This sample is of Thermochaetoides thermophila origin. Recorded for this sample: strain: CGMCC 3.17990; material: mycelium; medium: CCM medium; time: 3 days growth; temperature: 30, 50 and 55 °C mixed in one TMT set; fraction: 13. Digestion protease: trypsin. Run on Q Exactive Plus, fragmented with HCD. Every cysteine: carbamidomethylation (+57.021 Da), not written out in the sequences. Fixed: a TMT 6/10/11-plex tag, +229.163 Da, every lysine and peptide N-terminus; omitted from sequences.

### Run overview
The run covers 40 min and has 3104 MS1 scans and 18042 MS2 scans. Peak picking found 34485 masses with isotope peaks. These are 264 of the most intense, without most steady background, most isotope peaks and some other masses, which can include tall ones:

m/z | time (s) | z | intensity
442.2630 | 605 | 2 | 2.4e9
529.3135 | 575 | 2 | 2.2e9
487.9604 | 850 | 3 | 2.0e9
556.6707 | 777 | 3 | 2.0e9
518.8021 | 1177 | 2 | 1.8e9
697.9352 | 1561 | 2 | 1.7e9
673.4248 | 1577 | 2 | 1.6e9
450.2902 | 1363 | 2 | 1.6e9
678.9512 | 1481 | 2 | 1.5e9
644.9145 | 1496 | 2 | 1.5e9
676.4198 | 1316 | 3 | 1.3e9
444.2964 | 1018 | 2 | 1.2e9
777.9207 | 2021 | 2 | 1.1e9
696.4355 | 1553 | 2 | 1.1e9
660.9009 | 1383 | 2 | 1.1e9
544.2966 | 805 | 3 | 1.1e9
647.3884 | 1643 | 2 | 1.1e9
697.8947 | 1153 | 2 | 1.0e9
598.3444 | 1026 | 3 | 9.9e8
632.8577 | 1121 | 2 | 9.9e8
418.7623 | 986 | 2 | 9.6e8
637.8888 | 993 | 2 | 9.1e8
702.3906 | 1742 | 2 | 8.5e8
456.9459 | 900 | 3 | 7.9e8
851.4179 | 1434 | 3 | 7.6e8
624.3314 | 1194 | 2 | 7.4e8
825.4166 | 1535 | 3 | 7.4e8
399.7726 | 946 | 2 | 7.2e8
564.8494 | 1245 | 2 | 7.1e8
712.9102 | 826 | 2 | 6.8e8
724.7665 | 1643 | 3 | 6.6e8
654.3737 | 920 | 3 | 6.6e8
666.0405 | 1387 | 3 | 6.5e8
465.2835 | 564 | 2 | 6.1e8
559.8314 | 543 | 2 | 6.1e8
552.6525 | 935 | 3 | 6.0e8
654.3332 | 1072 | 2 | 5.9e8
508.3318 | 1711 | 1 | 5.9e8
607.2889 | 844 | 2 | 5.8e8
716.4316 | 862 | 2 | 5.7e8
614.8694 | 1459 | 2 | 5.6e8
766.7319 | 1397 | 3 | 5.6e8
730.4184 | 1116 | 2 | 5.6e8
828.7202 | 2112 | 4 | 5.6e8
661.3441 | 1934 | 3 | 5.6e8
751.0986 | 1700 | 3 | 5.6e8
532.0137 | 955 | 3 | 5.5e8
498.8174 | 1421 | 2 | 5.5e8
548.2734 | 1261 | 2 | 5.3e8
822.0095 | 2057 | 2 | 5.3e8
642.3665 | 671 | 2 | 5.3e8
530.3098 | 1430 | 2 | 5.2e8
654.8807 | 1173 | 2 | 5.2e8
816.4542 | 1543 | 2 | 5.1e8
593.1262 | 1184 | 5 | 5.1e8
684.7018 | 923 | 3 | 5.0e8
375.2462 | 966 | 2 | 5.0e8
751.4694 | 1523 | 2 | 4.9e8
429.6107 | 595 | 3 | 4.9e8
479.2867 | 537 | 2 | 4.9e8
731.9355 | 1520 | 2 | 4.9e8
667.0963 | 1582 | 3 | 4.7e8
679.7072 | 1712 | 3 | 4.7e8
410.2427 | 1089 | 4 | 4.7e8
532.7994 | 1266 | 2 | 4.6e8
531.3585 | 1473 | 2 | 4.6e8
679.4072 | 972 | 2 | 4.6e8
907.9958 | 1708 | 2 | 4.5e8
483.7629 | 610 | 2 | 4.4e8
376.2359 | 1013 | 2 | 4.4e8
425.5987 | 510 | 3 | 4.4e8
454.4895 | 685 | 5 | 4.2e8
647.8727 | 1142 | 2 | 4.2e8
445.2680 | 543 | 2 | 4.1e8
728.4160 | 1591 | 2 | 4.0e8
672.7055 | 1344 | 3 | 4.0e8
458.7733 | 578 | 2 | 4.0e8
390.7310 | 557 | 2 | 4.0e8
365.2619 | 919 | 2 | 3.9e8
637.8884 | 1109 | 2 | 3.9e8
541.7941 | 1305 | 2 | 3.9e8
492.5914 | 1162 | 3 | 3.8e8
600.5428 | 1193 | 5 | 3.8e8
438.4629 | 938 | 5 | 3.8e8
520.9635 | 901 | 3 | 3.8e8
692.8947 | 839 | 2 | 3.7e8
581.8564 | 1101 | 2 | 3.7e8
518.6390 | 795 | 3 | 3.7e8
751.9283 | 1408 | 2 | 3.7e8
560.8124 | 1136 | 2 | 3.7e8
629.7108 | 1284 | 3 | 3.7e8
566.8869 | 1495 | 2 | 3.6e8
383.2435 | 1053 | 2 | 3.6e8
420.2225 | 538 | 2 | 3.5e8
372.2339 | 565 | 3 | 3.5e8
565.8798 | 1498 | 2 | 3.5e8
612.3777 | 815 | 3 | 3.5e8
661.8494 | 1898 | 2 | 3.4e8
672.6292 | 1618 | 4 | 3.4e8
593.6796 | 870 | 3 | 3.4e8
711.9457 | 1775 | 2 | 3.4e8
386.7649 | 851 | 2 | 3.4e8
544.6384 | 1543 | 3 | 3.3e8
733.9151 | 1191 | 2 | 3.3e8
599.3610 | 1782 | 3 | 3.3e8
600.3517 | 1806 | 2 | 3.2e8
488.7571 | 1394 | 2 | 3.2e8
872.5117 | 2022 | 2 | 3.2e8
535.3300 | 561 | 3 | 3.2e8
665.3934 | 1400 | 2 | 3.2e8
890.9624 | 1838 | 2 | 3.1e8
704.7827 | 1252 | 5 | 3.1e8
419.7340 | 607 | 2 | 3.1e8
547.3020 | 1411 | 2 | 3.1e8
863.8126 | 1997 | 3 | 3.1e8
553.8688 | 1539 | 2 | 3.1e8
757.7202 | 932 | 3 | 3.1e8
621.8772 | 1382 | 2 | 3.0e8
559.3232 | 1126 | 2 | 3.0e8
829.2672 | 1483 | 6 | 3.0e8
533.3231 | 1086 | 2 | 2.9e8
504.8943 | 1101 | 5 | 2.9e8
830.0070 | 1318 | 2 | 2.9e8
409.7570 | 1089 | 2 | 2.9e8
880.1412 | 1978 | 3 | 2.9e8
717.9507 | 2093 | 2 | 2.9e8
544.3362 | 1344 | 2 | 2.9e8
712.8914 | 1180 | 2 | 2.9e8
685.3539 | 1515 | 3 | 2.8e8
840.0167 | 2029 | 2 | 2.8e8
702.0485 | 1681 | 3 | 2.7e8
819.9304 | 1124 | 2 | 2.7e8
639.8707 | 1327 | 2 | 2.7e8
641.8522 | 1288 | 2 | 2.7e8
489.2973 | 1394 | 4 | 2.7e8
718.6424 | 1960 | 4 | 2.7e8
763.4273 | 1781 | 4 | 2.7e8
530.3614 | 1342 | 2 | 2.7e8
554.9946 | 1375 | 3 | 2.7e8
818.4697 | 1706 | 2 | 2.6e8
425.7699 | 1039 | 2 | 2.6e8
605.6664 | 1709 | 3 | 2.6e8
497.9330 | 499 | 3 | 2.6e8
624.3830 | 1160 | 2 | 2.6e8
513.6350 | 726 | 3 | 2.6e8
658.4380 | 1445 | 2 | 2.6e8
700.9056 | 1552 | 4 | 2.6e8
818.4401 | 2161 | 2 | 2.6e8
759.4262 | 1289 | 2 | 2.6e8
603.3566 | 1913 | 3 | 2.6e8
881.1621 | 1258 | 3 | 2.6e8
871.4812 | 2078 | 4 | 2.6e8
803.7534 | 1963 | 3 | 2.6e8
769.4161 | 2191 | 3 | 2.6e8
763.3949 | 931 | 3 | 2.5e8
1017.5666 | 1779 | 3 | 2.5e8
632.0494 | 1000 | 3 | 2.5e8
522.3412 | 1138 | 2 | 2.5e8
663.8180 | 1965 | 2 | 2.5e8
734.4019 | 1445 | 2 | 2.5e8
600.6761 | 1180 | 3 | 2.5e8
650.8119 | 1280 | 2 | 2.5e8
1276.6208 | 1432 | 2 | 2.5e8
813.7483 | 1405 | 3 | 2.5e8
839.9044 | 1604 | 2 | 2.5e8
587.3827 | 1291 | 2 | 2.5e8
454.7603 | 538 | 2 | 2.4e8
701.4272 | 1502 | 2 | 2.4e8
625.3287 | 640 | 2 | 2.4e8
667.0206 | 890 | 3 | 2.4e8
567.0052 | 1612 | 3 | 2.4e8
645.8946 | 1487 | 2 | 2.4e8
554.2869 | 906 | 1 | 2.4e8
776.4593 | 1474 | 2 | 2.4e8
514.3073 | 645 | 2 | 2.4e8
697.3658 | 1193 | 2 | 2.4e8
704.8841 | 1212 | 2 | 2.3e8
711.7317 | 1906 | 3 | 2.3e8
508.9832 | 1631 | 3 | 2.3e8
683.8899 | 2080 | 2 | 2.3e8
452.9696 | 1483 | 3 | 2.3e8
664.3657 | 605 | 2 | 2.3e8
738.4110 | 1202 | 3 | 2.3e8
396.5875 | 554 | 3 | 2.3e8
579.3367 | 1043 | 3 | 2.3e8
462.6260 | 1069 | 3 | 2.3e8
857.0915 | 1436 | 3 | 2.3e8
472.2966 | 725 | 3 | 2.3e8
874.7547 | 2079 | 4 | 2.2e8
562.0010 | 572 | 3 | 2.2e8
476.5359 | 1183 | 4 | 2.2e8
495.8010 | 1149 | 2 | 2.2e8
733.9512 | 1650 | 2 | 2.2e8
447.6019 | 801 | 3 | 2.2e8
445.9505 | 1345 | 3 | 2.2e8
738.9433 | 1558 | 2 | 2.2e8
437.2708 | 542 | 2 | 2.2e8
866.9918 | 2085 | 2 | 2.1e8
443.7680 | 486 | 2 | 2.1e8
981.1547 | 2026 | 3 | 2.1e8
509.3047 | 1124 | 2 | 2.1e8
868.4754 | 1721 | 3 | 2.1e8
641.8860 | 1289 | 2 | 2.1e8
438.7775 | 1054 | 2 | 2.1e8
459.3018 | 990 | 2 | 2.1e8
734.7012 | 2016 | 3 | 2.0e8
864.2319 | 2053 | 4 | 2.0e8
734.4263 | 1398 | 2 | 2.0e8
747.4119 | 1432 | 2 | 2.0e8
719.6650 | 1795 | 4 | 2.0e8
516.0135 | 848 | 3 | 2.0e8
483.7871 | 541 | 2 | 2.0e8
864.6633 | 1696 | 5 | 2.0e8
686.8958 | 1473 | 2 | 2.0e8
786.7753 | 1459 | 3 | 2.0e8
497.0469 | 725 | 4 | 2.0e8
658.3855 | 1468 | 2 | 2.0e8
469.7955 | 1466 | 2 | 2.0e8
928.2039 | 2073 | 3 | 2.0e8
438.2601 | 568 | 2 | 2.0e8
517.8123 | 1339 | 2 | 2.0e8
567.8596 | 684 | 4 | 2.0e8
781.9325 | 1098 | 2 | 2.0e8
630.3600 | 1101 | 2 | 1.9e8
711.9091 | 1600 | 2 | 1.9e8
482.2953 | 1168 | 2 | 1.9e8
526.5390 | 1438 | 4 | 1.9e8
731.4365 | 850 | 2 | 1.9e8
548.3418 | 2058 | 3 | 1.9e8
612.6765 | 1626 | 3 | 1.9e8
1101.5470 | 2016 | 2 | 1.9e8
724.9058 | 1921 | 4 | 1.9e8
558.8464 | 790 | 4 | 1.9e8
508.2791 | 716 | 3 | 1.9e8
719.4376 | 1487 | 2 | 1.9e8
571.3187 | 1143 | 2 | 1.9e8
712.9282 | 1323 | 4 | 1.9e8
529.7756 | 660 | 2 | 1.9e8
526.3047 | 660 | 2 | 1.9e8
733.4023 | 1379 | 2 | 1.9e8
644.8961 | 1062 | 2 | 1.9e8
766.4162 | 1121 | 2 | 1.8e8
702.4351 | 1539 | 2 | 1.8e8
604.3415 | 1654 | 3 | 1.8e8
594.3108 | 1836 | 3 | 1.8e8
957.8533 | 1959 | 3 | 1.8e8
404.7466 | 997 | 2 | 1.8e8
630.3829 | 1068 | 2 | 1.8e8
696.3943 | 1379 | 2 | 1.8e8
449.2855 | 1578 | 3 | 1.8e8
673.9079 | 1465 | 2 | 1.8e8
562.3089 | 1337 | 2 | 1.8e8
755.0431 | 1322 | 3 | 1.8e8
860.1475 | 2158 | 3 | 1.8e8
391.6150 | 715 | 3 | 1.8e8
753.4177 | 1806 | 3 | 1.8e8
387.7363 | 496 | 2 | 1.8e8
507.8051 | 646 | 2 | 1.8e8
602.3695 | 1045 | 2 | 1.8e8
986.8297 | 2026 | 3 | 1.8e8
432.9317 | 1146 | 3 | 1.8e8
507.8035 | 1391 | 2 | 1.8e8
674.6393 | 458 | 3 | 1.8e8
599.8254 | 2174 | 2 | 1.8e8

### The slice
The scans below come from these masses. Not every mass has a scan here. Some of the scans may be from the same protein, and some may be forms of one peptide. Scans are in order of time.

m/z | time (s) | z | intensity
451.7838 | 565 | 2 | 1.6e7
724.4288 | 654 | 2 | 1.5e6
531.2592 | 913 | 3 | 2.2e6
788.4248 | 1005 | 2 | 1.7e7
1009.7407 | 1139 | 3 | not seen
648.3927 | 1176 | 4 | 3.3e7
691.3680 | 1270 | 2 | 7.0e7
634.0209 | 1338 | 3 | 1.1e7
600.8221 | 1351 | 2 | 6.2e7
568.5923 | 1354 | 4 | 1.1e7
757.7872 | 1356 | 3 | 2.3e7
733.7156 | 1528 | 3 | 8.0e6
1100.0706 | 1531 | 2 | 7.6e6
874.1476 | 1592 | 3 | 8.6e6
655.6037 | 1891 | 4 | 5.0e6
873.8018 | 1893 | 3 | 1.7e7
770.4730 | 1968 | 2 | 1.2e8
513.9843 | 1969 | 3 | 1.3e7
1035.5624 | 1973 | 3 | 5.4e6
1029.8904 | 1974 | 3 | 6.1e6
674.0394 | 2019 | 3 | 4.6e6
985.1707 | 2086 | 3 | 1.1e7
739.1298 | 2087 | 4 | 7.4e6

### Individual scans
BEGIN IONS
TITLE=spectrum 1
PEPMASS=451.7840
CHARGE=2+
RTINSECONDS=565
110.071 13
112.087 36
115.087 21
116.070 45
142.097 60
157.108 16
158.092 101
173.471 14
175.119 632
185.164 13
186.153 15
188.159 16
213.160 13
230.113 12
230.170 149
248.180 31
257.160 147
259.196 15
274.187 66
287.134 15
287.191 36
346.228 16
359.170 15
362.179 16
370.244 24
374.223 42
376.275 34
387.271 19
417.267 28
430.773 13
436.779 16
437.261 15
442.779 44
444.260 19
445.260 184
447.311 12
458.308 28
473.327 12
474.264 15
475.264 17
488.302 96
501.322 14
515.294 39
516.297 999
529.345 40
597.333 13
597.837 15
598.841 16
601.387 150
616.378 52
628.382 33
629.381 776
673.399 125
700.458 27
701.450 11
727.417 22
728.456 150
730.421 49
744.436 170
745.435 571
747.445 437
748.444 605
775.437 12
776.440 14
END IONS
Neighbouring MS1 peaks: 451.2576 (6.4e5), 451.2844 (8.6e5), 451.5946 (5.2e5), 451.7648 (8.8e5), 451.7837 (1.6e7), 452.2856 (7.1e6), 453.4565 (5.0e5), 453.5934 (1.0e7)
Assigned peaks: y1 +R (175.119) | y2 +V (274.187) | y3 +I (387.271) | y4 +A (458.308) | y5 +A (529.345) | y6 +S (616.378) | b1 +G (287.191) | b2 +S (374.223) | b3 +A (445.260) | b4 +A (516.297) | b5 +I (629.381) | b6 +V (728.456) | y1-18 (157.108) | y1-17 (158.092) | y2-17 (257.160) | y3-17 (370.244) | a1 (259.196) | a2 (346.228) | a3 (417.267) | a4 (488.302) | a5 (601.387) | a6 (700.458) | p-18^2 (442.779) | int IV-28 (185.164) | int IV (213.160) | int SAA (230.113) | imm(R-17) (112.087) | intact tag (230.170)
Peptide: GSAAIVR
Certainty: high

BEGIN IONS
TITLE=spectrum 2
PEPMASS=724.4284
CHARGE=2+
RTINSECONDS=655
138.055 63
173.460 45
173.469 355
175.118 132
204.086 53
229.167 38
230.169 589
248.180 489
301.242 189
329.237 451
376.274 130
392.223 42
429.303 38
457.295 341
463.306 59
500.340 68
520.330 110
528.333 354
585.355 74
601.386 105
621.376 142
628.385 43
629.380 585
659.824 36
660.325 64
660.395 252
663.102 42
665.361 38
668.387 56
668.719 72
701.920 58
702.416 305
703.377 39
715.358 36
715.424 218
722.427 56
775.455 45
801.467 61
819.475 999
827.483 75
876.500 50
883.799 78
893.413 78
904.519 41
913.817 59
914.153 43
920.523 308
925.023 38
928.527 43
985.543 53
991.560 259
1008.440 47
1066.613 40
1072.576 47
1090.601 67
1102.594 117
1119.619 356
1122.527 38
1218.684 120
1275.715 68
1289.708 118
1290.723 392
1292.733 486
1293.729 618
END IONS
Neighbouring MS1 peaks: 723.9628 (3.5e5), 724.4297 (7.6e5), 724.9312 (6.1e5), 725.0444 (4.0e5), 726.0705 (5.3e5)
Assigned peaks: y1 +K (376.274) | y2 +S (463.306) | y3 +G (520.330) | y4 +T (621.376) | y5 +T (722.427) | y6 +P (819.475) | y7 +T (920.523) | y8 +A (991.560) | y9 +Q (1119.619) | b1 +V (329.237) | b2 +Q (457.295) | b3 +A (528.333) | b4 +T (629.380) | b6 +PT (827.483) | b7 +T (928.527) | b8 +G (985.543) | b9 +S (1072.576) | y6-18 (801.467) | y9-17 (1102.594) | a1 (301.242) | a2 (429.303) | a3 (500.340) | a4 (601.386) | p-18^2 (715.424) | intact tag (230.169)
Peptide: VQATPTTGSK
Certainty: high

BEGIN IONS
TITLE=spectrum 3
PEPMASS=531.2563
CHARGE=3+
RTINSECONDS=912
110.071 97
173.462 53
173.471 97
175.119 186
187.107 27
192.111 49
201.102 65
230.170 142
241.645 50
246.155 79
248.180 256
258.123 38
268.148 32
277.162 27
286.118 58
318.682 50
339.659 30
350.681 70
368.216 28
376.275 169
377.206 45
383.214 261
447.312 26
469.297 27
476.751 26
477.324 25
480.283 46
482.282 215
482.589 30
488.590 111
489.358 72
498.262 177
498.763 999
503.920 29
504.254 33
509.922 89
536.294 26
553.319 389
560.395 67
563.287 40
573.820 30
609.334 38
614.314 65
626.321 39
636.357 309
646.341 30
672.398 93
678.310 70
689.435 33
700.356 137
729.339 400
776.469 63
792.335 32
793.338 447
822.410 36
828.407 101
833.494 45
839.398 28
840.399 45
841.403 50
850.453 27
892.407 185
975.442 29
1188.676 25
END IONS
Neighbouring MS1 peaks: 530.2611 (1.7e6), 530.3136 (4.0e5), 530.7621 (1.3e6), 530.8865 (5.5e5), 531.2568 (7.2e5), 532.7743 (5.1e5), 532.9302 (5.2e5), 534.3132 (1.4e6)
Assigned peaks: y1 +R (175.119) | y2 +A (246.155) | y3 +H (383.214) | y3^2 (192.111) | y4 +V (482.282) | y4^2 (241.645) | y5 +A (553.319) | y5^2 (277.162) | y6 +M[Oxidation] (700.356) | y6^2 (350.681) | b1 +M[Oxidation] (377.206) | b2 +W (563.287) | b3 +D (678.310) | b4 +D (793.338) | b5 +V (892.407) | y5-17 (536.294) | y6-64 (636.357) | y6-64^2 (318.682) | y8-64 (850.453) | b3-64 (614.314) | b4-64 (729.339) | b5-64 (828.407) | b6-64 (975.442) | p-64^3 (509.922) | imm(H) (110.071) | intact tag (230.170)
Peptide: M[Oxidation]WDDVM[Oxidation]AVHAR
Certainty: high

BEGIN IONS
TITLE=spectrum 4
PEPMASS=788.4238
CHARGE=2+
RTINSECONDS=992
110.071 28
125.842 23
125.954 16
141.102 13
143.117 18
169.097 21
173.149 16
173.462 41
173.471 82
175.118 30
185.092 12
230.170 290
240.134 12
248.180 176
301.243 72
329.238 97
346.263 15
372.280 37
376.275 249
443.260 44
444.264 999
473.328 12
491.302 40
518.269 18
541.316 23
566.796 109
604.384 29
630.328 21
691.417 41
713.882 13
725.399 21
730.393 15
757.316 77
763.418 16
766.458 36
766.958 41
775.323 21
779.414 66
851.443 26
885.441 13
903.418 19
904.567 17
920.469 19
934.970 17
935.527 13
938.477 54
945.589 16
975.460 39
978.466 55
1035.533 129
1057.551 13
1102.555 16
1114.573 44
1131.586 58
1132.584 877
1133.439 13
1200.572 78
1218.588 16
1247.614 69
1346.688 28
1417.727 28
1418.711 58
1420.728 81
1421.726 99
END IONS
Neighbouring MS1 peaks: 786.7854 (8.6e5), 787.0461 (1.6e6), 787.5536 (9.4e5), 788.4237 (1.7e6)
Assigned peaks: y1 +K (376.275) | y2 +D (491.302) | y3 +L (604.384) | y4 +S (691.417) | y5 +C (851.443) | y6 +S (938.477) | y7 +P (1035.533) | y7^2 (518.269) | y8 +P (1132.584) | y8^2 (566.796) | y9 +D (1247.614) | b1 +V (329.238) | b2 +D (444.264) | b3 +P (541.316) | b5 +PS (725.399) | b9 (1200.572) | y6-18 (920.469) | y8-18 (1114.573) | a1 (301.243) | p-18^2 (779.414) | int PS (185.092) | intact tag (230.170)
Peptide: VDPPSCSLDK
Certainty: high

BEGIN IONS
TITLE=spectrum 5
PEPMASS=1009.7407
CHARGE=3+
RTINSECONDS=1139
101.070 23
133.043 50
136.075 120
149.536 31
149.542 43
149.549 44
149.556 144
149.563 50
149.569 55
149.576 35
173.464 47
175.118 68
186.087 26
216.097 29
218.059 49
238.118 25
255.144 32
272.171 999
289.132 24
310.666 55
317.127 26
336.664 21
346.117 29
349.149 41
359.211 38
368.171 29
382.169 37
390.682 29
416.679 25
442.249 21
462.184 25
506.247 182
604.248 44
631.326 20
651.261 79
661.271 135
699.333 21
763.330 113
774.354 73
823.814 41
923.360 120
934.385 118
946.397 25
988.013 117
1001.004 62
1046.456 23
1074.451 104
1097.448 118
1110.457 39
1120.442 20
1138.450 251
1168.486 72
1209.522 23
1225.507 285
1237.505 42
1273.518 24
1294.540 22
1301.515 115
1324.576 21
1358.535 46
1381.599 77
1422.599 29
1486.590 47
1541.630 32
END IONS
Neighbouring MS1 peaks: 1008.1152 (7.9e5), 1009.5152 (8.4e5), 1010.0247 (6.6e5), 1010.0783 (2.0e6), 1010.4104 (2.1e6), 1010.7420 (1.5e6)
Assigned peaks: y1 +R (175.118) | y2 +P (272.171) | y5 +GCD (604.248) | y6 +G (661.271) | y7 +L (774.354) | y8 +C (934.385) | y9 +Y (1097.448) | y10 +A (1168.486) | y11 +G (1225.507) | y12 +V (1324.576) | y13 +G (1381.599) | y14 +C (1541.630) | b1 +E (359.211) | b2 +M[Oxidation] (506.247) | b4 +PC (763.330) | b5 +C (923.360) | b7 +SQ (1138.450) | b8 +Y (1301.515) | b9 +G (1358.535) | b10 +Q (1486.590) | y2-17 (255.144) | b2-64 (442.249) | b4-64 (699.333) | b6-64 (946.397) | b7-64 (1074.451) | b7-18 (1120.442) | b9-64 (1294.540) | b10-64 (1422.599) | a7 (1110.457) | a8 (1273.518) | int GQ (186.087) | int SQ (216.097) | int CG (218.059) | int CGV (317.127) | int GQC (346.117) | int QYG (349.149) | imm(Q) (101.070) | imm(C(cam)) (133.043) | imm(Y) (136.075)
Peptide: EM[Oxidation]PCCSQYGQCGVGAYCLGGCDPR
Certainty: high

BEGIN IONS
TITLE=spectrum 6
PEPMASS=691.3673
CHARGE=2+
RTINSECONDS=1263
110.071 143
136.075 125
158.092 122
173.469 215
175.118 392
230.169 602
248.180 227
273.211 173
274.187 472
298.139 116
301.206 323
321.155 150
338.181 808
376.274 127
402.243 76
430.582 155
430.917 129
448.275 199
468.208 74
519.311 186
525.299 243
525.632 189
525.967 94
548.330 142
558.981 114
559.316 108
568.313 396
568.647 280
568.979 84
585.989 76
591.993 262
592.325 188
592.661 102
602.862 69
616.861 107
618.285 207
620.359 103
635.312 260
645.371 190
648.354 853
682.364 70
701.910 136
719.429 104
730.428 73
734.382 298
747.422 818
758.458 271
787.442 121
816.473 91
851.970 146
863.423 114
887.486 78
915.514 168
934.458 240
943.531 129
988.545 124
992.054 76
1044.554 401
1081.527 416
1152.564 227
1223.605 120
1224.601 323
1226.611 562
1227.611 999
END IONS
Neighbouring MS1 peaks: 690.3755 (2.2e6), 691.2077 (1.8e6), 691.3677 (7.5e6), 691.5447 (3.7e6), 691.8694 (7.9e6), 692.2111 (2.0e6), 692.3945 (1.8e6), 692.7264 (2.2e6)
Assigned peaks: y1 +R (175.118) | y2 +Y (338.181) | y5 +PAE (635.312) | y6 +V (734.382) | y7 +E (863.423) | y8 +A (934.458) | y9 +F (1081.527) | b1 +A (301.206) | b2 +F (448.275) | b3 +A (519.311) | b4 +E (648.354) | b5 +V (747.422) | b7 +PA (915.514) | b8 +E (1044.554) | y1-17 (158.092) | y2-17 (321.155) | y5-17 (618.285) | a1 (273.211) | a4 (620.359) | a5 (719.429) | p-18^2 (682.364) | int PAE (298.139) | imm(Y) (136.075) | intact tag (230.169)
Peptide: AFAEVPAEYR
Certainty: high

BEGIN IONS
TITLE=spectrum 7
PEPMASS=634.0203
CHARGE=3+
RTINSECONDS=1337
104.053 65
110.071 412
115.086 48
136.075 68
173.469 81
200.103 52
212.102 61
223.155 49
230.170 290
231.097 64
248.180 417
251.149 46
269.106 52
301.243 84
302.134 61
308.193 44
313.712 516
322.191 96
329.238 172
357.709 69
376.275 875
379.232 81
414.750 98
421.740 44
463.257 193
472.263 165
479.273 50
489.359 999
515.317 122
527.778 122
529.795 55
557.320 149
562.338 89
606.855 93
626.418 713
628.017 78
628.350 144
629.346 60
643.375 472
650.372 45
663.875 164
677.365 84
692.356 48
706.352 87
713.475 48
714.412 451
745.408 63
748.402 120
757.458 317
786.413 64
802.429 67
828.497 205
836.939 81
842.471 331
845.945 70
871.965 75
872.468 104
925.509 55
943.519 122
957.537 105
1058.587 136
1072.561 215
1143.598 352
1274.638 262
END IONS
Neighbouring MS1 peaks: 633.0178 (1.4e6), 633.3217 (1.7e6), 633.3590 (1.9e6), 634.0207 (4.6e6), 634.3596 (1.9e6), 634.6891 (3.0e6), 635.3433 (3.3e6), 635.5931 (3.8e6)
Assigned peaks: y1 +K (376.275) | y2 +L (489.359) | y3 +H (626.418) | y3^2 (313.712) | y4 +M (757.458) | y4^2 (379.232) | y5 +A (828.497) | y5^2 (414.750) | y6 +E (957.537) | y6^2 (479.273) | y7 +T (1058.587) | y7^2 (529.795) | y9^2 +AQ (629.346) | y11^2 +WQ (786.413) | b1 +V (329.238) | b2 +W (515.317) | b3 +Q (643.375) | b4 +A (714.412) | b5 +Q (842.471) | b6 +T (943.519) | b7 +E (1072.561) | b8 +A (1143.598) | b9 +M (1274.638) | b10^2 +H (706.352) | b6-18 (925.509) | a1 (301.243) | p-18^3 (628.017) | p-17^3 (628.350) | int QA (200.103) | int HL-28 (223.155) | int TE (231.097) | int HL (251.149) | int MH (269.106) | int TEA (302.134) | imm(M) (104.053) | imm(H) (110.071) | intact tag (230.170)
Peptide: VWQAQTEAMHLK
Certainty: high

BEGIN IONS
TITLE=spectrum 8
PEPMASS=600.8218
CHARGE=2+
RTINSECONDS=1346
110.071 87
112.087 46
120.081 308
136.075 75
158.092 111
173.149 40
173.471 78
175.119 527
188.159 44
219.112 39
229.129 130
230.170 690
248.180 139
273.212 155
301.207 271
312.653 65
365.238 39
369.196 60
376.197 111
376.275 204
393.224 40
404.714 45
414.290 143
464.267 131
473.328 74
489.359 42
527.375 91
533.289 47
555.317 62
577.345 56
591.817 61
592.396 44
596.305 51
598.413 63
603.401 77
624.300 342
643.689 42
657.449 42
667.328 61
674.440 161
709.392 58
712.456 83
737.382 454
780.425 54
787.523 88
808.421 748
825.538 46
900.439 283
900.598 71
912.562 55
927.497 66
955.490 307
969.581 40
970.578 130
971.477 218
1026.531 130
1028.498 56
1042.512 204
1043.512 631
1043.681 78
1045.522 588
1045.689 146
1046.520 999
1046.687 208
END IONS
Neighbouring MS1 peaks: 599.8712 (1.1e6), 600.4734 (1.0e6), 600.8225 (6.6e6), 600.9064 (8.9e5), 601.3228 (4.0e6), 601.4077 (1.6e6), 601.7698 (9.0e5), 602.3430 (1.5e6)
Assigned peaks: y1 +R (175.119) | y3 +FA (393.224) | y5 +LA (577.345) | y7 +YC (900.439) | b1 +A (301.207) | b2 +Y (464.267) | b3 +C (624.300) | b4 +L (737.382) | b5 +A (808.421) | b6 +F (955.490) | b7 +A (1026.531) | y1-17 (158.092) | y2-17 (229.129) | y3-17 (376.197) | a1 (273.212) | a3 (596.305) | a4 (709.392) | a5 (780.425) | a6 (927.497) | p-18^2 (591.817) | int AF (219.112) | imm(R-17) (112.087) | imm(F) (120.081) | imm(Y) (136.075) | intact tag (230.170)
Peptide: AYCLAFAR
Certainty: high

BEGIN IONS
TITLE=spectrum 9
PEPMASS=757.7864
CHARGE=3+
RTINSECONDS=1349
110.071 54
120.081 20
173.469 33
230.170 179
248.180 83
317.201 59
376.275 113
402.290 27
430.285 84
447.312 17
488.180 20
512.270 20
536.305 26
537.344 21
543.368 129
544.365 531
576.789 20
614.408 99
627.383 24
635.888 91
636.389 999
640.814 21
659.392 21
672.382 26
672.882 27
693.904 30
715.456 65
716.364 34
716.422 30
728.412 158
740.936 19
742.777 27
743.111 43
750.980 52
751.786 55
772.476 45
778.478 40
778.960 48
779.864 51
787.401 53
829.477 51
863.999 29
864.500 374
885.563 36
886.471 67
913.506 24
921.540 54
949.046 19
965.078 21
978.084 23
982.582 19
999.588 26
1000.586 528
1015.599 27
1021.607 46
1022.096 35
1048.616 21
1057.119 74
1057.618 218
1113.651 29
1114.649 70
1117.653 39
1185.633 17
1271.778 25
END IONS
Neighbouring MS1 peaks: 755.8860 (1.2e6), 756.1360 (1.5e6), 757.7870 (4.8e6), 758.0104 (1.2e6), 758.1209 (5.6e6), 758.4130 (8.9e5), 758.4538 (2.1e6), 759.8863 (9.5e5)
Assigned peaks: y1 +K (376.275) | y2 +A (447.312) | y3 +P (544.365) | y4 +D (659.392) | y5 +G (716.422) | y6^2 +K (537.344) | y8 +PT (1271.778) | y8^2 (636.389) | y9^2 +D (693.904) | y11^2 +GL (778.960) | y12^2 +T (829.477) | y14^2 +LA (921.540) | y15^2 +L (978.084) | b1 +S (317.201) | b2 +L (430.285) | b3 +L (543.368) | b4 +A (614.408) | b5 +T (715.456) | b6 +G (772.476) | b7 +L (885.563) | b8 +D (1000.586) | b11^2 +PTK (778.478) | b13^2 +GD (864.500) | y8-18^2 (627.383) | b8-18 (982.582) | a2 (402.290) | p-18^3 (751.786) | int PTKGD (728.412) | intact tag (230.170)
Peptide: SLLATGLDPTKGDPAK
Certainty: high

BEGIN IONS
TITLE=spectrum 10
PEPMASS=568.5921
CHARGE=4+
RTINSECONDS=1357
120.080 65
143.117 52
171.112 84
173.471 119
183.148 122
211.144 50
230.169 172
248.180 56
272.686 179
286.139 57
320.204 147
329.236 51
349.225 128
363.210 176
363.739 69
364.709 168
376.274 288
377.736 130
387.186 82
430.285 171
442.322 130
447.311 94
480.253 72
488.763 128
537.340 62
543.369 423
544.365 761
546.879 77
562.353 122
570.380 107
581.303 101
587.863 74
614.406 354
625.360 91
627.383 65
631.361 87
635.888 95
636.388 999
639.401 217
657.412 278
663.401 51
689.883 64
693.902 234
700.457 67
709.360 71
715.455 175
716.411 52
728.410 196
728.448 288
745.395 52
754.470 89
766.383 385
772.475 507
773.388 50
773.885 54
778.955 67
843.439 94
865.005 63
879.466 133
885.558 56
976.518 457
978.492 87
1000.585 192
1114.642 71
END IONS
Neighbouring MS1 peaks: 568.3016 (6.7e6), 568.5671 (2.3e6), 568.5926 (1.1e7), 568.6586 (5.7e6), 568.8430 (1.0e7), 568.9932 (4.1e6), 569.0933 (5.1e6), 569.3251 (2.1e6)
Same neutral mass as scan 9, in a different charge state and at about the same time. The peaks in common include that scan's y1, y2, y3, y5, y6^2, y8^2, y9^2 and y11^2.
Assigned peaks: y1 +K (376.274) | y2 +A (447.311) | y3 +P (544.365) | y3^2 (272.686) | y5 +GD (716.411) | y6^2 +K (537.340) | y7^2 +T (587.863) | y8^2 +P (636.388) | y9^2 +D (693.902) | y11^2 +GL (778.955) | y13^2 +AT (865.005) | b2 +SL (430.285) | b3 +L (543.369) | b4 +A (614.406) | b5 +T (715.455) | b6 +G (772.475) | b7 +L (885.558) | b8 +D (1000.585) | y8-18^2 (627.383) | b6-18 (754.470) | int GL-28 (143.117) | int GL (171.112) | int GLD (286.139) | int TGLD (387.186) | int TKGD (631.361) | int PTKGD (728.410) | intact tag (230.169)
Peptide: SLLATGLDPTKGDPAK
Certainty: high

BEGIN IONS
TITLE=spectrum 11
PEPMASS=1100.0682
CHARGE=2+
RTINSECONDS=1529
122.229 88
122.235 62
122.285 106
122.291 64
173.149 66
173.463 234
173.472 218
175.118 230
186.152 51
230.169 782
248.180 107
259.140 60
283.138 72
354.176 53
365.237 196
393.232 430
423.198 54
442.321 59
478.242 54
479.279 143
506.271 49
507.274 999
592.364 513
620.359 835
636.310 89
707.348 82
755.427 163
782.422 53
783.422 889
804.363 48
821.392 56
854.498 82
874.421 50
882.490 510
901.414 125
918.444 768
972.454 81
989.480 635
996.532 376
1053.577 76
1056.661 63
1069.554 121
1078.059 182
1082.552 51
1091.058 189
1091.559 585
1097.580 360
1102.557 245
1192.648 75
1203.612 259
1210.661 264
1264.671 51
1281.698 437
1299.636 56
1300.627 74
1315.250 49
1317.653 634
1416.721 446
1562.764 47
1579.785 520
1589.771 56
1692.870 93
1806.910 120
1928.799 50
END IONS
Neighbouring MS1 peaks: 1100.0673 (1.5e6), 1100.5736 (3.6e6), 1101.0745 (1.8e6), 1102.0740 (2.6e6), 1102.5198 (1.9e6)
Assigned peaks: y1 +R (175.118) | y4 +AMT (478.242) | y6 +GT (636.310) | y7 +A (707.348) | y8 +N (821.392) | y9 +P (918.444) | y10 +A (989.480) | y11 +I (1102.557) | y12 +T (1203.612) | y13 +N (1317.653) | y14 +V (1416.721) | y15 +Y (1579.785) | y16 +I (1692.870) | y17 +N (1806.910) | b1 +Y (393.232) | b2 +N (507.274) | b3 +I (620.359) | b4 +Y (783.422) | b5 +V (882.490) | b6 +N (996.532) | b7 +T (1097.580) | b8 +I (1210.661) | b9 +A (1281.698) | y2-17 (259.140) | y8-17 (804.363) | y9-17 (901.414) | y10-17 (972.454) | y13-18 (1299.636) | y13-17 (1300.627) | y15-17 (1562.764) | b8-18 (1192.648) | b9-17 (1264.671) | a1 (365.237) | a2 (479.279) | a3 (592.364) | a4 (755.427) | a5 (854.498) | p-18^2 (1091.058) | p-17^2 (1091.559) | int APN (283.138) | int APNA (354.176) | intact tag (230.169)
Peptide: YNIYVNTIAPNAGTAMTR
Certainty: high

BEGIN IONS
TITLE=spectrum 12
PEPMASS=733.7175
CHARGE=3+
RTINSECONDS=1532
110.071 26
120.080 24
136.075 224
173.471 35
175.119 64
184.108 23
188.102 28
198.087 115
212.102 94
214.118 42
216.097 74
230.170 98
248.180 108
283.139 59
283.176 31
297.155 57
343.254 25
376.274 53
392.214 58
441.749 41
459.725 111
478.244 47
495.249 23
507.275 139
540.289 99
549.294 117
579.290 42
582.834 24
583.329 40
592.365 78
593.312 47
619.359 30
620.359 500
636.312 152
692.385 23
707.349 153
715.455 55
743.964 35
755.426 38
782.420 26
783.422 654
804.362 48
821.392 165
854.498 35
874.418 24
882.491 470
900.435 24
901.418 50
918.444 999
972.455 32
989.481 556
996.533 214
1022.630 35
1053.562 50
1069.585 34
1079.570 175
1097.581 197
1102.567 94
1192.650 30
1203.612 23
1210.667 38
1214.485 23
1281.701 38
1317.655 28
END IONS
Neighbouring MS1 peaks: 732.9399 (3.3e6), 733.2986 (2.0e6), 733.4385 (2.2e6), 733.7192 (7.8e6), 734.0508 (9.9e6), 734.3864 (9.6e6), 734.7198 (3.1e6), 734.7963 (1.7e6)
Same neutral mass as scan 11, at another charge and at about the same time. Recurring here: that scan's y6, y7, y8, y9, y10, y11, y12 and y13.
Assigned peaks: y1 +R (175.119) | y4 +AMT (478.244) | y5 +T (579.290) | y6 +G (636.312) | y7 +A (707.349) | y8 +N (821.392) | y9 +P (918.444) | y9^2 (459.725) | y10 +A (989.481) | y10^2 (495.249) | y11 +I (1102.567) | y12 +T (1203.612) | y13 +N (1317.655) | b2 +YN (507.275) | b3 +I (620.359) | b4 +Y (783.422) | b5 +V (882.491) | b6 +N (996.533) | b7 +T (1097.581) | b8 +I (1210.667) | b9 +A (1281.701) | y8-17 (804.362) | y9-18 (900.435) | y9-17 (901.418) | y10-17 (972.455) | b7-18 (1079.570) | b8-18 (1192.650) | a3 (592.365) | a4 (755.426) | a5 (854.498) | a7 (1069.585) | int PN-28 (184.108) | int NT-28 (188.102) | int NT-18 (198.087) | int PN (212.102) | int VN (214.118) | int NT (216.097) | int APN (283.139) | imm(Y) (136.075) | intact tag (230.170)
Peptide: YNIYVNTIAPNAGTAMTR
Certainty: high

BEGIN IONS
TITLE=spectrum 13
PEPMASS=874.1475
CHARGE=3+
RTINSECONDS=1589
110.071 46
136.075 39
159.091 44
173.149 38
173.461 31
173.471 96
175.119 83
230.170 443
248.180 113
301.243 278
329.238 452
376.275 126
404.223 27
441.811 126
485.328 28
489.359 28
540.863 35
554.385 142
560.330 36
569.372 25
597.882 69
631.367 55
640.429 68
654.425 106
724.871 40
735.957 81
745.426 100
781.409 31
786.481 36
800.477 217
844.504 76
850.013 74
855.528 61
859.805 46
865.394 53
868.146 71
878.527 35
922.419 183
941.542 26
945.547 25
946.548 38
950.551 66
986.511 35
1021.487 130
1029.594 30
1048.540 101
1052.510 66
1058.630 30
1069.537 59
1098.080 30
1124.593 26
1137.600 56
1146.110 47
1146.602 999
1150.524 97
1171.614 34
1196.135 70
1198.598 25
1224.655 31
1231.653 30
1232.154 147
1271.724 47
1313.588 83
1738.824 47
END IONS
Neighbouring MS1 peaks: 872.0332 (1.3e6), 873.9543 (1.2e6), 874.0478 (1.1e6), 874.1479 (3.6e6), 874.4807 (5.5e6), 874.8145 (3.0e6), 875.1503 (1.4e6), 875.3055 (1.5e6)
Assigned peaks: y1 +R (175.119) | y4 +GAT (404.223) | y8 (865.394) | y9 +G (922.419) | y10 +V (1021.487) | y11 +E (1150.524) | y12 +Y (1313.588) | y17 (1738.824) | y18^2 +K (1048.540) | y19^2 +V (1098.080) | y20^2 +P (1146.602) | b1 +V (329.238) | b4^2 +PVK (441.811) | b6^2 +PT (540.863) | b7^2 +G (569.372) | b8^2 +G (597.882) | b9^2 +L (654.425) | b10^2 +Y (735.957) | b11^2 +E (800.477) | b12^2 +V (850.013) | b13^2 +G (878.527) | b15^2 +SG (950.551) | b15-18^2 (941.542) | a1 (301.243) | p-18^3 (868.146) | int PVK (554.385) | imm(Y) (136.075) | imm(W) (159.091) | intact tag (230.170)
Peptide: VPVKPTGGLYEVGSGWMGATR
Certainty: high

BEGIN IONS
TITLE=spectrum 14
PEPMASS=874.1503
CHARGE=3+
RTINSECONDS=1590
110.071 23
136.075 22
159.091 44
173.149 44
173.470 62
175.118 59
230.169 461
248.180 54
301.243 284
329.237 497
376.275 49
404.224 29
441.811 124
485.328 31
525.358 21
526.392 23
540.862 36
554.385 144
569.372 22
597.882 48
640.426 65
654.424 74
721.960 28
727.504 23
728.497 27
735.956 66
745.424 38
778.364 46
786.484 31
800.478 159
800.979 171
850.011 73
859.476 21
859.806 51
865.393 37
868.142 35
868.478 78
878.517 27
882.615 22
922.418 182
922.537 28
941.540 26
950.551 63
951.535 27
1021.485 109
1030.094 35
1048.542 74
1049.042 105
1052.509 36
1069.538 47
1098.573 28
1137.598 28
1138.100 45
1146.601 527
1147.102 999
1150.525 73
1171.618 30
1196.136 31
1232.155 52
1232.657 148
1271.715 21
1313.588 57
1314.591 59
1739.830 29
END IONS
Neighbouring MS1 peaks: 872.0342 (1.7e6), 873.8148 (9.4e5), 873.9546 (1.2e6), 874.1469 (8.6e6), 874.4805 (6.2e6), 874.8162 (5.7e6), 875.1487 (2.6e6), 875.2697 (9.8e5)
Same precursor as scan 13 and at about the same time. Shared peaks include scan 13's y4, y8, y9, y10, y11, y12, y18^2 and y20^2.
Assigned peaks: y1 +R (175.118) | y4 +GAT (404.224) | y7 +GWM (778.364) | y8 +S (865.393) | y9 +G (922.418) | y10 +V (1021.485) | y11 +E (1150.525) | y12 +Y (1313.588) | y18^2 (1048.542) | y20^2 +PV (1146.601) | b1 +V (329.237) | b3 +PV (525.358) | b4 +K (882.615) | b4^2 (441.811) | b6^2 +PT (540.862) | b7^2 +G (569.372) | b8^2 +G (597.882) | b9^2 +L (654.424) | b10^2 +Y (735.956) | b11^2 +E (800.478) | b12^2 +V (850.011) | b13^2 +G (878.517) | b15^2 +SG (950.551) | y20-18^2 (1137.598) | b15-18^2 (941.540) | a1 (301.243) | p-18^3 (868.142) | p-17^3 (868.478) | int PVK (554.385) | imm(Y) (136.075) | imm(W) (159.091) | intact tag (230.169) | b11^2 13C (800.979) | y18^2 13C (1049.042) | y20-18^2 13C (1138.100) | y20^2 13C (1147.102) | y12 13C (1314.591)
Peptide: VPVKPTGGLYEVGSGWMGATR
Certainty: high

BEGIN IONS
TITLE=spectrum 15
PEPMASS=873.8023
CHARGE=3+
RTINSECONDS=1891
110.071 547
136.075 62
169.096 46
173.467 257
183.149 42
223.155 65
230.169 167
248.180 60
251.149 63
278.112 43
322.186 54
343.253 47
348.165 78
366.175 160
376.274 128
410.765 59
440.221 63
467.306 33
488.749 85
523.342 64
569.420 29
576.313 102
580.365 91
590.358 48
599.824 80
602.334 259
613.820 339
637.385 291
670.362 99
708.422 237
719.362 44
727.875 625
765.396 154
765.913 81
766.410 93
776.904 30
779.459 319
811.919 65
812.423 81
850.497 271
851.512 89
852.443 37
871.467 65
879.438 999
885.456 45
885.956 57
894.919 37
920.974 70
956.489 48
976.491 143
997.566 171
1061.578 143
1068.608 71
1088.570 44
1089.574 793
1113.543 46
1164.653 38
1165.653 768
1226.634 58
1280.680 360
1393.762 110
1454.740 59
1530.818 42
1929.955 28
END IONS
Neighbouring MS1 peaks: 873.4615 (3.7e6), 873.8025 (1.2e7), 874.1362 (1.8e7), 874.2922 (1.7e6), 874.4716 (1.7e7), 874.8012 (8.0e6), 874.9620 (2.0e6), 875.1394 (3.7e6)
Assigned peaks: y1 +K (376.274) | y2 +F (523.342) | y3 +G (580.365) | y4 +G (637.385) | y5 +A (708.422) | y6 +A (779.459) | y7 +A (850.497) | y8 +F (997.566) | y9 +A (1068.608) | y10 +P (1165.653) | y11 +D (1280.680) | y12 +I (1393.762) | y13 +H (1530.818) | y13^2 (765.913) | b1 +L (343.253) | b4 +SGD (602.334) | b5 +Y (765.396) | b6 +N (879.438) | b7 +P (976.491) | b8 +L (1089.574) | b9 +H (1226.634) | b9^2 (613.820) | b10^2 +I (670.362) | b11 +D (1454.740) | b11^2 (727.875) | b13^2 +PA (811.919) | b14^2 +F (885.456) | b15^2 +A (920.974) | b16^2 +A (956.489) | b11-17^2 (719.362) | a8 (1061.578) | int PA (169.096) | int LH-28 (223.155) | int LH (251.149) | int YN (278.112) | int HID (366.175) | int PLHID (576.313) | imm(H) (110.071) | imm(Y) (136.075) | intact tag (230.169) | y13^2 13C (766.410) | b13^2 13C (812.423) | b14^2 13C (885.956)
Peptide: LSGDYNPLHIDPAFAAAGGFK
Certainty: high

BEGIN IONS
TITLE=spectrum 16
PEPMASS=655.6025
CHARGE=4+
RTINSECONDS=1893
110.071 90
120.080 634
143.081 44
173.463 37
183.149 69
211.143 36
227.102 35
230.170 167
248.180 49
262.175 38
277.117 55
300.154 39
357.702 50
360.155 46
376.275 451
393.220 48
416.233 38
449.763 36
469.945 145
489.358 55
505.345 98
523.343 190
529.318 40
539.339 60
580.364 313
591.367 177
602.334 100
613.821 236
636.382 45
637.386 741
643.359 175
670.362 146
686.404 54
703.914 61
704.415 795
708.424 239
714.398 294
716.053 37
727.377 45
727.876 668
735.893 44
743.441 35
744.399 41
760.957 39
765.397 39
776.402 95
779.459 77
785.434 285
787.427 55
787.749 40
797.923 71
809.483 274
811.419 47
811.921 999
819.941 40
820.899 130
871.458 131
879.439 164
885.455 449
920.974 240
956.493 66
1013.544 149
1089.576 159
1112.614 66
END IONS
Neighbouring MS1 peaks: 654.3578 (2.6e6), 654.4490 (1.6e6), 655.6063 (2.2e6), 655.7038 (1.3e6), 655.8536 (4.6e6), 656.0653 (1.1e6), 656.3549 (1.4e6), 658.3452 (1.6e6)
The same neutral mass as scan 15, in a different charge state and at about the same time. Shared peaks include that scan's b15^2, b16^2, y1, y2, y3, y4, y5 and y6.
Assigned peaks: y1 +K (376.275) | y2 +F (523.343) | y2^2 (262.175) | y3 +G (580.364) | y4 +G (637.386) | y5 +A (708.424) | y6 +A (779.459) | b4 (602.334) | b5 +Y (765.397) | b6 +N (879.439) | b8 +PL (1089.576) | b9^2 +H (613.821) | b10^2 +I (670.362) | b11^2 +D (727.876) | b12^2 +P (776.402) | b13^2 +A (811.921) | b14^2 +F (885.455) | b15^2 +A (920.974) | b16^2 +A (956.493) | int AA (143.081) | int PL-28 (183.149) | int PL (211.143) | imm(H) (110.071) | imm(F) (120.080) | intact tag (230.170)
Peptide: LSGDYNPLHIDPAFAAAGGFK
Certainty: high

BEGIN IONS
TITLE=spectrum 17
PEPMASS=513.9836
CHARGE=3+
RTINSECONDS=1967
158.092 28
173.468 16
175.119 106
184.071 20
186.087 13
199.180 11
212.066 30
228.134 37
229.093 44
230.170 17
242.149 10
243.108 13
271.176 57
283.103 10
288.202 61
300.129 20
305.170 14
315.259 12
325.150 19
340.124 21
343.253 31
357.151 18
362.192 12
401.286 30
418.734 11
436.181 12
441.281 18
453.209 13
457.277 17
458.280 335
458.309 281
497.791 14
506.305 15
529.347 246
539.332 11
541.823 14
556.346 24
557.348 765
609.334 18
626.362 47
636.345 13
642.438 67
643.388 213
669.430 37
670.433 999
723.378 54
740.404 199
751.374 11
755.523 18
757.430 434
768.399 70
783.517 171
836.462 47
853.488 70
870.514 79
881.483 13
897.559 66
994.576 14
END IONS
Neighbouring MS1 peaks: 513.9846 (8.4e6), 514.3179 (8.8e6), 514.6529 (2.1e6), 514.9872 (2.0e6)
Assigned peaks: y1 +R (175.119) | y2 +L (288.202) | y3 +I (401.286) | y4 +G (458.309) | y5 +A (529.347) | y6 +N (643.388) | y7 +N (757.430) | y8 +I (870.514) | b1 +I (343.253) | b2 +D (458.280) | b3 +V (557.348) | b4 +L (670.433) | b5 +I (783.517) | b6 +N (897.559) | y1-17 (158.092) | y2-17 (271.176) | y4-17 (441.281) | y6-17 (626.362) | y7-17 (740.404) | y8-17 (853.488) | b7-17 (994.576) | a1 (315.259) | a4 (642.438) | a5 (755.523) | int NA (186.087) | int IN (228.134) | int NN (229.093) | int AGI (242.149) | int NAG (243.108) | int NNA (300.129) | int NNAG (357.151) | intact tag (230.170)
Peptide: IDVLINNAGILR
Certainty: high

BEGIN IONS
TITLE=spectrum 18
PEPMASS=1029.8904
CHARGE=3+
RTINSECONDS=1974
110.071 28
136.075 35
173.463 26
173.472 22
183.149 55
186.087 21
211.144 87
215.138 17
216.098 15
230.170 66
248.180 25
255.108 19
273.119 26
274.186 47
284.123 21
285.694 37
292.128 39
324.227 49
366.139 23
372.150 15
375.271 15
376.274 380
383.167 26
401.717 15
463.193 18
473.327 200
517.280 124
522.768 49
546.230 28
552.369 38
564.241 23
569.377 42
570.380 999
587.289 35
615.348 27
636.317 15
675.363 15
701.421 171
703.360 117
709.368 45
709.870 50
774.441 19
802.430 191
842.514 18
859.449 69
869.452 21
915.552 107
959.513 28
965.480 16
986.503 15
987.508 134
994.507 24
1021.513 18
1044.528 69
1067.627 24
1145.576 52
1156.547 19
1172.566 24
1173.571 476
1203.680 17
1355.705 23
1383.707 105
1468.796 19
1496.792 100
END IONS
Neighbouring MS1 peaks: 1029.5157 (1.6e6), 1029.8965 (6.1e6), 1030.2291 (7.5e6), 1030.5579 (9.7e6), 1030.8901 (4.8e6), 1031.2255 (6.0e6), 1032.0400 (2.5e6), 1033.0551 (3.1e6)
Assigned peaks: y1 +K (376.274) | y2 +P (473.327) | y3 +P (570.380) | y3^2 (285.694) | y4 +M (701.421) | y6 +LT (915.552) | b3 +TAD (517.280) | b4 +W (703.360) | b5 +V (802.430) | b6 +G (859.449) | b7 +Q (987.508) | b8 +G (1044.528) | b9 +E (1173.571) | b11 +PL (1383.707) | b12 +I (1496.792) | y3-18 (552.369) | b9-17 (1156.547) | a4 (675.363) | a7 (959.513) | a9 (1145.576) | a11 (1355.705) | a12 (1468.796) | int PL-28 (183.149) | int GQ (186.087) | int PL (211.144) | int TL (215.138) | int NT (216.098) | int GNT-18 (255.108) | int GNT (273.119) | int GEP (284.123) | int YQ (292.128) | int PLI (324.227) | int GQGE (372.150) | int YQGN (463.193) | int PLIYQ (615.348) | imm(Y) (136.075) | intact tag (230.170)
Peptide: TADWVGQGEPLIYQGNTLLTMPPK
Certainty: high

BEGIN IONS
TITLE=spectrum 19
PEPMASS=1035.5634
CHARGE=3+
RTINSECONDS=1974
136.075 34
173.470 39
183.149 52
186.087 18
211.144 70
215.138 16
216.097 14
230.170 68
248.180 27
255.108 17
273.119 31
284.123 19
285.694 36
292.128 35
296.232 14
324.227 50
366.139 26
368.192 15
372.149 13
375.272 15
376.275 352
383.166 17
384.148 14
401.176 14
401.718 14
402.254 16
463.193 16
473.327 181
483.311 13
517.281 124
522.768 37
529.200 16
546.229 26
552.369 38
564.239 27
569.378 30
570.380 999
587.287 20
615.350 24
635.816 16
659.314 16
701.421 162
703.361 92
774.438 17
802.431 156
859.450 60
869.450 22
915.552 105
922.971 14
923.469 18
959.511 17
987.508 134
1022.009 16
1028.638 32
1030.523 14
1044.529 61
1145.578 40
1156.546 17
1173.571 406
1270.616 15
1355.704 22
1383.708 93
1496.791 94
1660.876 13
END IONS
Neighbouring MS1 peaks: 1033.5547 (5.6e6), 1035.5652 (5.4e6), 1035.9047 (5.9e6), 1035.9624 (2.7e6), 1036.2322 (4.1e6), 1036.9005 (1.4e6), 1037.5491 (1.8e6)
Assigned peaks: y1 +K (376.275) | y2 +P (473.327) | y3 +P (570.380) | y3^2 (285.694) | b2 +TA (402.254) | b3 +D (517.281) | b4 +W (703.361) | b5 +V (802.431) | b6 +G (859.450) | b7 +Q (987.508) | b8 +G (1044.529) | b9 +E (1173.571) | b10 +P (1270.616) | b11 +L (1383.708) | b12 +I (1496.791) | y3-18 (552.369) | b9-17 (1156.546) | a5 (774.438) | a7 (959.511) | a9 (1145.578) | a11 (1355.704) | int PL-28 (183.149) | int GQ (186.087) | int PL (211.144) | int TL (215.138) | int NT (216.097) | int GNT-18 (255.108) | int GNT (273.119) | int GEP (284.123) | int YQ (292.128) | int PLI (324.227) | int GQGE (372.149) | int QGNT (401.176) | int YQGN (463.193) | int PLIYQ (615.350) | imm(Y) (136.075) | intact tag (230.170)
Peptide: TADWVGQGEPLIYQGNTLLTM[Oxidation]PPK at M+1
Certainty: fairly high

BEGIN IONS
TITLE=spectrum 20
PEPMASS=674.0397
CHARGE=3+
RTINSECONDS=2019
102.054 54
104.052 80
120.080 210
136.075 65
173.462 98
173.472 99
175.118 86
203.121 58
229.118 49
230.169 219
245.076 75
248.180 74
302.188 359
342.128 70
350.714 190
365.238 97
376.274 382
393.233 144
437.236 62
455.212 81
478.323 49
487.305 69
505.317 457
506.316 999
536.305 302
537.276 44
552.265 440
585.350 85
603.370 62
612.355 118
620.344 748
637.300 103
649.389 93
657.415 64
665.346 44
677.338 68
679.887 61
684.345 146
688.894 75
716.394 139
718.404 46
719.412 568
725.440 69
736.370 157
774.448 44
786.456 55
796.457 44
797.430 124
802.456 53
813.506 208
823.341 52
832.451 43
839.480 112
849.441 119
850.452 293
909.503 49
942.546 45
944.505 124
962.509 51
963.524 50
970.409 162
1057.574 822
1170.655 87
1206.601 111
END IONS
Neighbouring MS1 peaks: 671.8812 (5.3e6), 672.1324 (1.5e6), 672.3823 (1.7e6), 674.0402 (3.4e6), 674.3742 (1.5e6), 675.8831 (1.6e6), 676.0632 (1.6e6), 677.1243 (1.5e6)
Assigned peaks: y1 +K (376.274) | y2 +E (505.317) | y3 +D (620.344) | y4 +V (719.412) | y5 +M (850.452) | b1 +Y (393.233) | b2 +I (506.316) | b3 +P (603.370) | b5 +PL (813.506) | b6 +E (942.546) | b7 +D (1057.574) | b8 +L (1170.655) | y2-18 (487.305) | a1 (365.238) | a2 (478.323) | int DL (229.118) | int ED (245.076) | int PPLE (437.236) | int PLED (455.212) | int PPLED (552.265) | int PPLEDL (665.346) | imm(E) (102.054) | imm(M) (104.052) | imm(Y) (136.075) | intact tag (230.169)
Peptide: YIPPLEDLMVDEK
Certainty: high

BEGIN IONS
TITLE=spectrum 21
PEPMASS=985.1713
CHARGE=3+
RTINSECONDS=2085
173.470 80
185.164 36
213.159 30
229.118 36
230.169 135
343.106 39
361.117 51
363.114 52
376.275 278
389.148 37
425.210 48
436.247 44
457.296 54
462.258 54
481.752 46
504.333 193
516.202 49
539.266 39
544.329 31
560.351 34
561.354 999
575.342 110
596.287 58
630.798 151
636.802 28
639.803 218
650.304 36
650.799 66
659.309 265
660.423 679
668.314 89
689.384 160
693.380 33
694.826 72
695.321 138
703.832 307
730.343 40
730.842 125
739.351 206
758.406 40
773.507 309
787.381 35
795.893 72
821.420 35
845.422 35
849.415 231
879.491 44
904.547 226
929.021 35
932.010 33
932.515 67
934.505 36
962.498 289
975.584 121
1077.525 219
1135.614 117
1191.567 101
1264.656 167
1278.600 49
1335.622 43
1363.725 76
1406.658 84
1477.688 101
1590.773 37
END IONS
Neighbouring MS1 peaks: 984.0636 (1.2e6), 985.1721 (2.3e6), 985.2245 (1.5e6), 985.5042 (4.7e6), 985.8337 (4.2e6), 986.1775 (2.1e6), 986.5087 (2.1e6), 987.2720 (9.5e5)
Assigned peaks: y1 +K (376.275) | y2 +Q (504.333) | y3 +G (561.354) | y4 +V (660.423) | y5 +I (773.507) | y6 +M (904.547) | y7 +A (975.584) | y8 +C (1135.614) | y9 +E (1264.656) | y10 +V (1363.725) | b2 +TM (462.258) | b3 +L (575.342) | b4 +N (689.384) | b5 +C (849.415) | b6 +I (962.498) | b7 +D (1077.525) | b8 +N (1191.567) | b9 +S (1278.600) | b10 +G (1335.622) | b11 +A (1406.658) | b12 +A (1477.688) | b13 +L (1590.773) | y3-17 (544.329) | a5 (821.420) | a6 (934.505) | int LV-28 (185.164) | int LV (213.159) | int ID (229.118) | int ECA-18 (343.106) | int ECA (361.117) | int CAM (363.114) | int CID (389.148) | intact tag (230.169)
Peptide: TMLNCIDNSGAALVECAMIVGQK
Certainty: high

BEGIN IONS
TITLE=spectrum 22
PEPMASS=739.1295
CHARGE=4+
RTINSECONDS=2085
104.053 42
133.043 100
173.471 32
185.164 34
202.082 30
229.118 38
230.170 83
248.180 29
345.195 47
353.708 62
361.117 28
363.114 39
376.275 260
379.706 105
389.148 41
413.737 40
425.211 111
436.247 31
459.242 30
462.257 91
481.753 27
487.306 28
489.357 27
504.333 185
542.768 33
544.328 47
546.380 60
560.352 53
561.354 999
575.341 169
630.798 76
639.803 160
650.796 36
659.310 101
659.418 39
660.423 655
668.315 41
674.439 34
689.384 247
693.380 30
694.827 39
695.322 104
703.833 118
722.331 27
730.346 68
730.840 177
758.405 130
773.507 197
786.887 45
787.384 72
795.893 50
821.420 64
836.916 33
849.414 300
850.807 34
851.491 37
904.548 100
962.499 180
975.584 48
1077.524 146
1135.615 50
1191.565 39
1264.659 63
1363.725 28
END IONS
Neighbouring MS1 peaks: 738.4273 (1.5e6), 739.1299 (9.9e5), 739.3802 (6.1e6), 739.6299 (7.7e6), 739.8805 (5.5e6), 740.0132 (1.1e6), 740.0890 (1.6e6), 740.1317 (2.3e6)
Same neutral mass as scan 21, in a different charge state and at about the same time. The peaks in common include that scan's y3, y4, y5, y6, y7, y8, y9 and y10.
Assigned peaks: y1 +K (376.275) | y2 +Q (504.333) | y3 +G (561.354) | y4 +V (660.423) | y5 +I (773.507) | y6 +M (904.548) | y7 +A (975.584) | y8 +C (1135.615) | y9 +E (1264.659) | y10 +V (1363.725) | b2 +TM (462.257) | b3 +L (575.341) | b4 +N (689.384) | b5 +C (849.414) | b6 +I (962.499) | b7 +D (1077.524) | b8 +N (1191.565) | y2-17 (487.306) | y3-17 (544.328) | a5 (821.420) | int NS (202.082) | int ID (229.118) | int ECA (361.117) | int CAM (363.114) | int CID (389.148) | imm(M) (104.053) | imm(C(cam)) (133.043) | intact tag (230.170)
Peptide: TMLNCIDNSGAALVECAMIVGQK
Certainty: high

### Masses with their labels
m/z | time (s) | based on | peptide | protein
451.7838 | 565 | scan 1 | GSAAIVR | Peroxisomal hydratase-dehydrogenase-epimerase (G0S3V4)
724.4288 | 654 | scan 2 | VQATPTTGSK | Putative paired amphipathic helix protein (G0SBV5)
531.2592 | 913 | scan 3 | M[Oxidation]WDDVM[Oxidation]AVHAR | Peroxisomal hydratase-dehydrogenase-epimerase (G0S3V4)
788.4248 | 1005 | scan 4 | VDPPSCSLDK | Putative cell wall protein (G0SFX7)
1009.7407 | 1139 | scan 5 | EM[Oxidation]PCCSQYGQCGVGAYCLGGCDPR | Putative cell wall protein (G0SFX7)
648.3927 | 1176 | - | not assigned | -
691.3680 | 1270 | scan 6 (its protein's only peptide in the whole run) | AFAEVPAEYR | Hydroxymethylglutaryl-CoA synthase (G0S8X1) (rests on one peptide)
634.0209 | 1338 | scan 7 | VWQAQTEAMHLK | Putative paired amphipathic helix protein (G0SBV5)
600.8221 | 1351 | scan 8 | AYCLAFAR | Peroxisomal hydratase-dehydrogenase-epimerase (G0S3V4)
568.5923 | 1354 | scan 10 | SLLATGLDPTKGDPAK | Putative cell wall protein (G0SFX7)
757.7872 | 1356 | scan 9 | SLLATGLDPTKGDPAK | Putative cell wall protein (G0SFX7)
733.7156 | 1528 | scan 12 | YNIYVNTIAPNAGTAMTR | Peroxisomal hydratase-dehydrogenase-epimerase (G0S3V4)
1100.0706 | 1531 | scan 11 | YNIYVNTIAPNAGTAMTR | Peroxisomal hydratase-dehydrogenase-epimerase (G0S3V4)
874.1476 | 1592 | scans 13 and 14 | VPVKPTGGLYEVGSGWMGATR | Peroxisomal hydratase-dehydrogenase-epimerase (G0S3V4)
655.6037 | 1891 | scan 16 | LSGDYNPLHIDPAFAAAGGFK | Peroxisomal hydratase-dehydrogenase-epimerase (G0S3V4)
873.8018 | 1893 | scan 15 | LSGDYNPLHIDPAFAAAGGFK | Peroxisomal hydratase-dehydrogenase-epimerase (G0S3V4)
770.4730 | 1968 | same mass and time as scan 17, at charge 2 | IDVLINNAGILR | Peroxisomal hydratase-dehydrogenase-epimerase (G0S3V4)
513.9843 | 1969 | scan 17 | IDVLINNAGILR | Peroxisomal hydratase-dehydrogenase-epimerase (G0S3V4)
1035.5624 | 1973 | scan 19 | TADWVGQGEPLIYQGNTLLTM[Oxidation]PPK at M+1 | Putative cell wall protein (G0SFX7)
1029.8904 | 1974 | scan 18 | TADWVGQGEPLIYQGNTLLTMPPK | Putative cell wall protein (G0SFX7)
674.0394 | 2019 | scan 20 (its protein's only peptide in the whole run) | YIPPLEDLMVDEK | gamma-glutamylcyclotransferase (G0RYE2) (rests on one peptide)
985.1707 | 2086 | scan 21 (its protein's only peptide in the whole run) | TMLNCIDNSGAALVECAMIVGQK | Large ribosomal subunit protein uL14m (G0S3M0) (rests on one peptide)
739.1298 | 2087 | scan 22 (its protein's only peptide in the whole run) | TMLNCIDNSGAALVECAMIVGQK | Large ribosomal subunit protein uL14m (G0S3M0) (rests on one peptide)

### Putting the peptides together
- Scans 1, 3, 8, 11, 12, 13, 14, 15, 16 and 17: 7 peptides of Peroxisomal hydratase-dehydrogenase-epimerase (CTHT_0039010, G0S3V4, Chaetomium thermophilum). These scans cover residues 92-103, 328-335, 408-418, 478-495, 523-543, 721-727 and 797-817 of its 892 residues.
- Scans 2 and 7: 2 peptides of Putative paired amphipathic helix protein (CTHT_0054930, G0SBV5, Chaetomium thermophilum). These scans cover residues 1117-1128 and 1769-1778 of its 1974 residues.
- Scans 4, 5, 9, 10, 18 and 19: 4 peptides of Putative cell wall protein (CTHT_0072510, G0SFX7, Chaetomium thermophilum). These scans cover residues 20-29, 34-57, 96-119 and 334-349 of its 445 residues.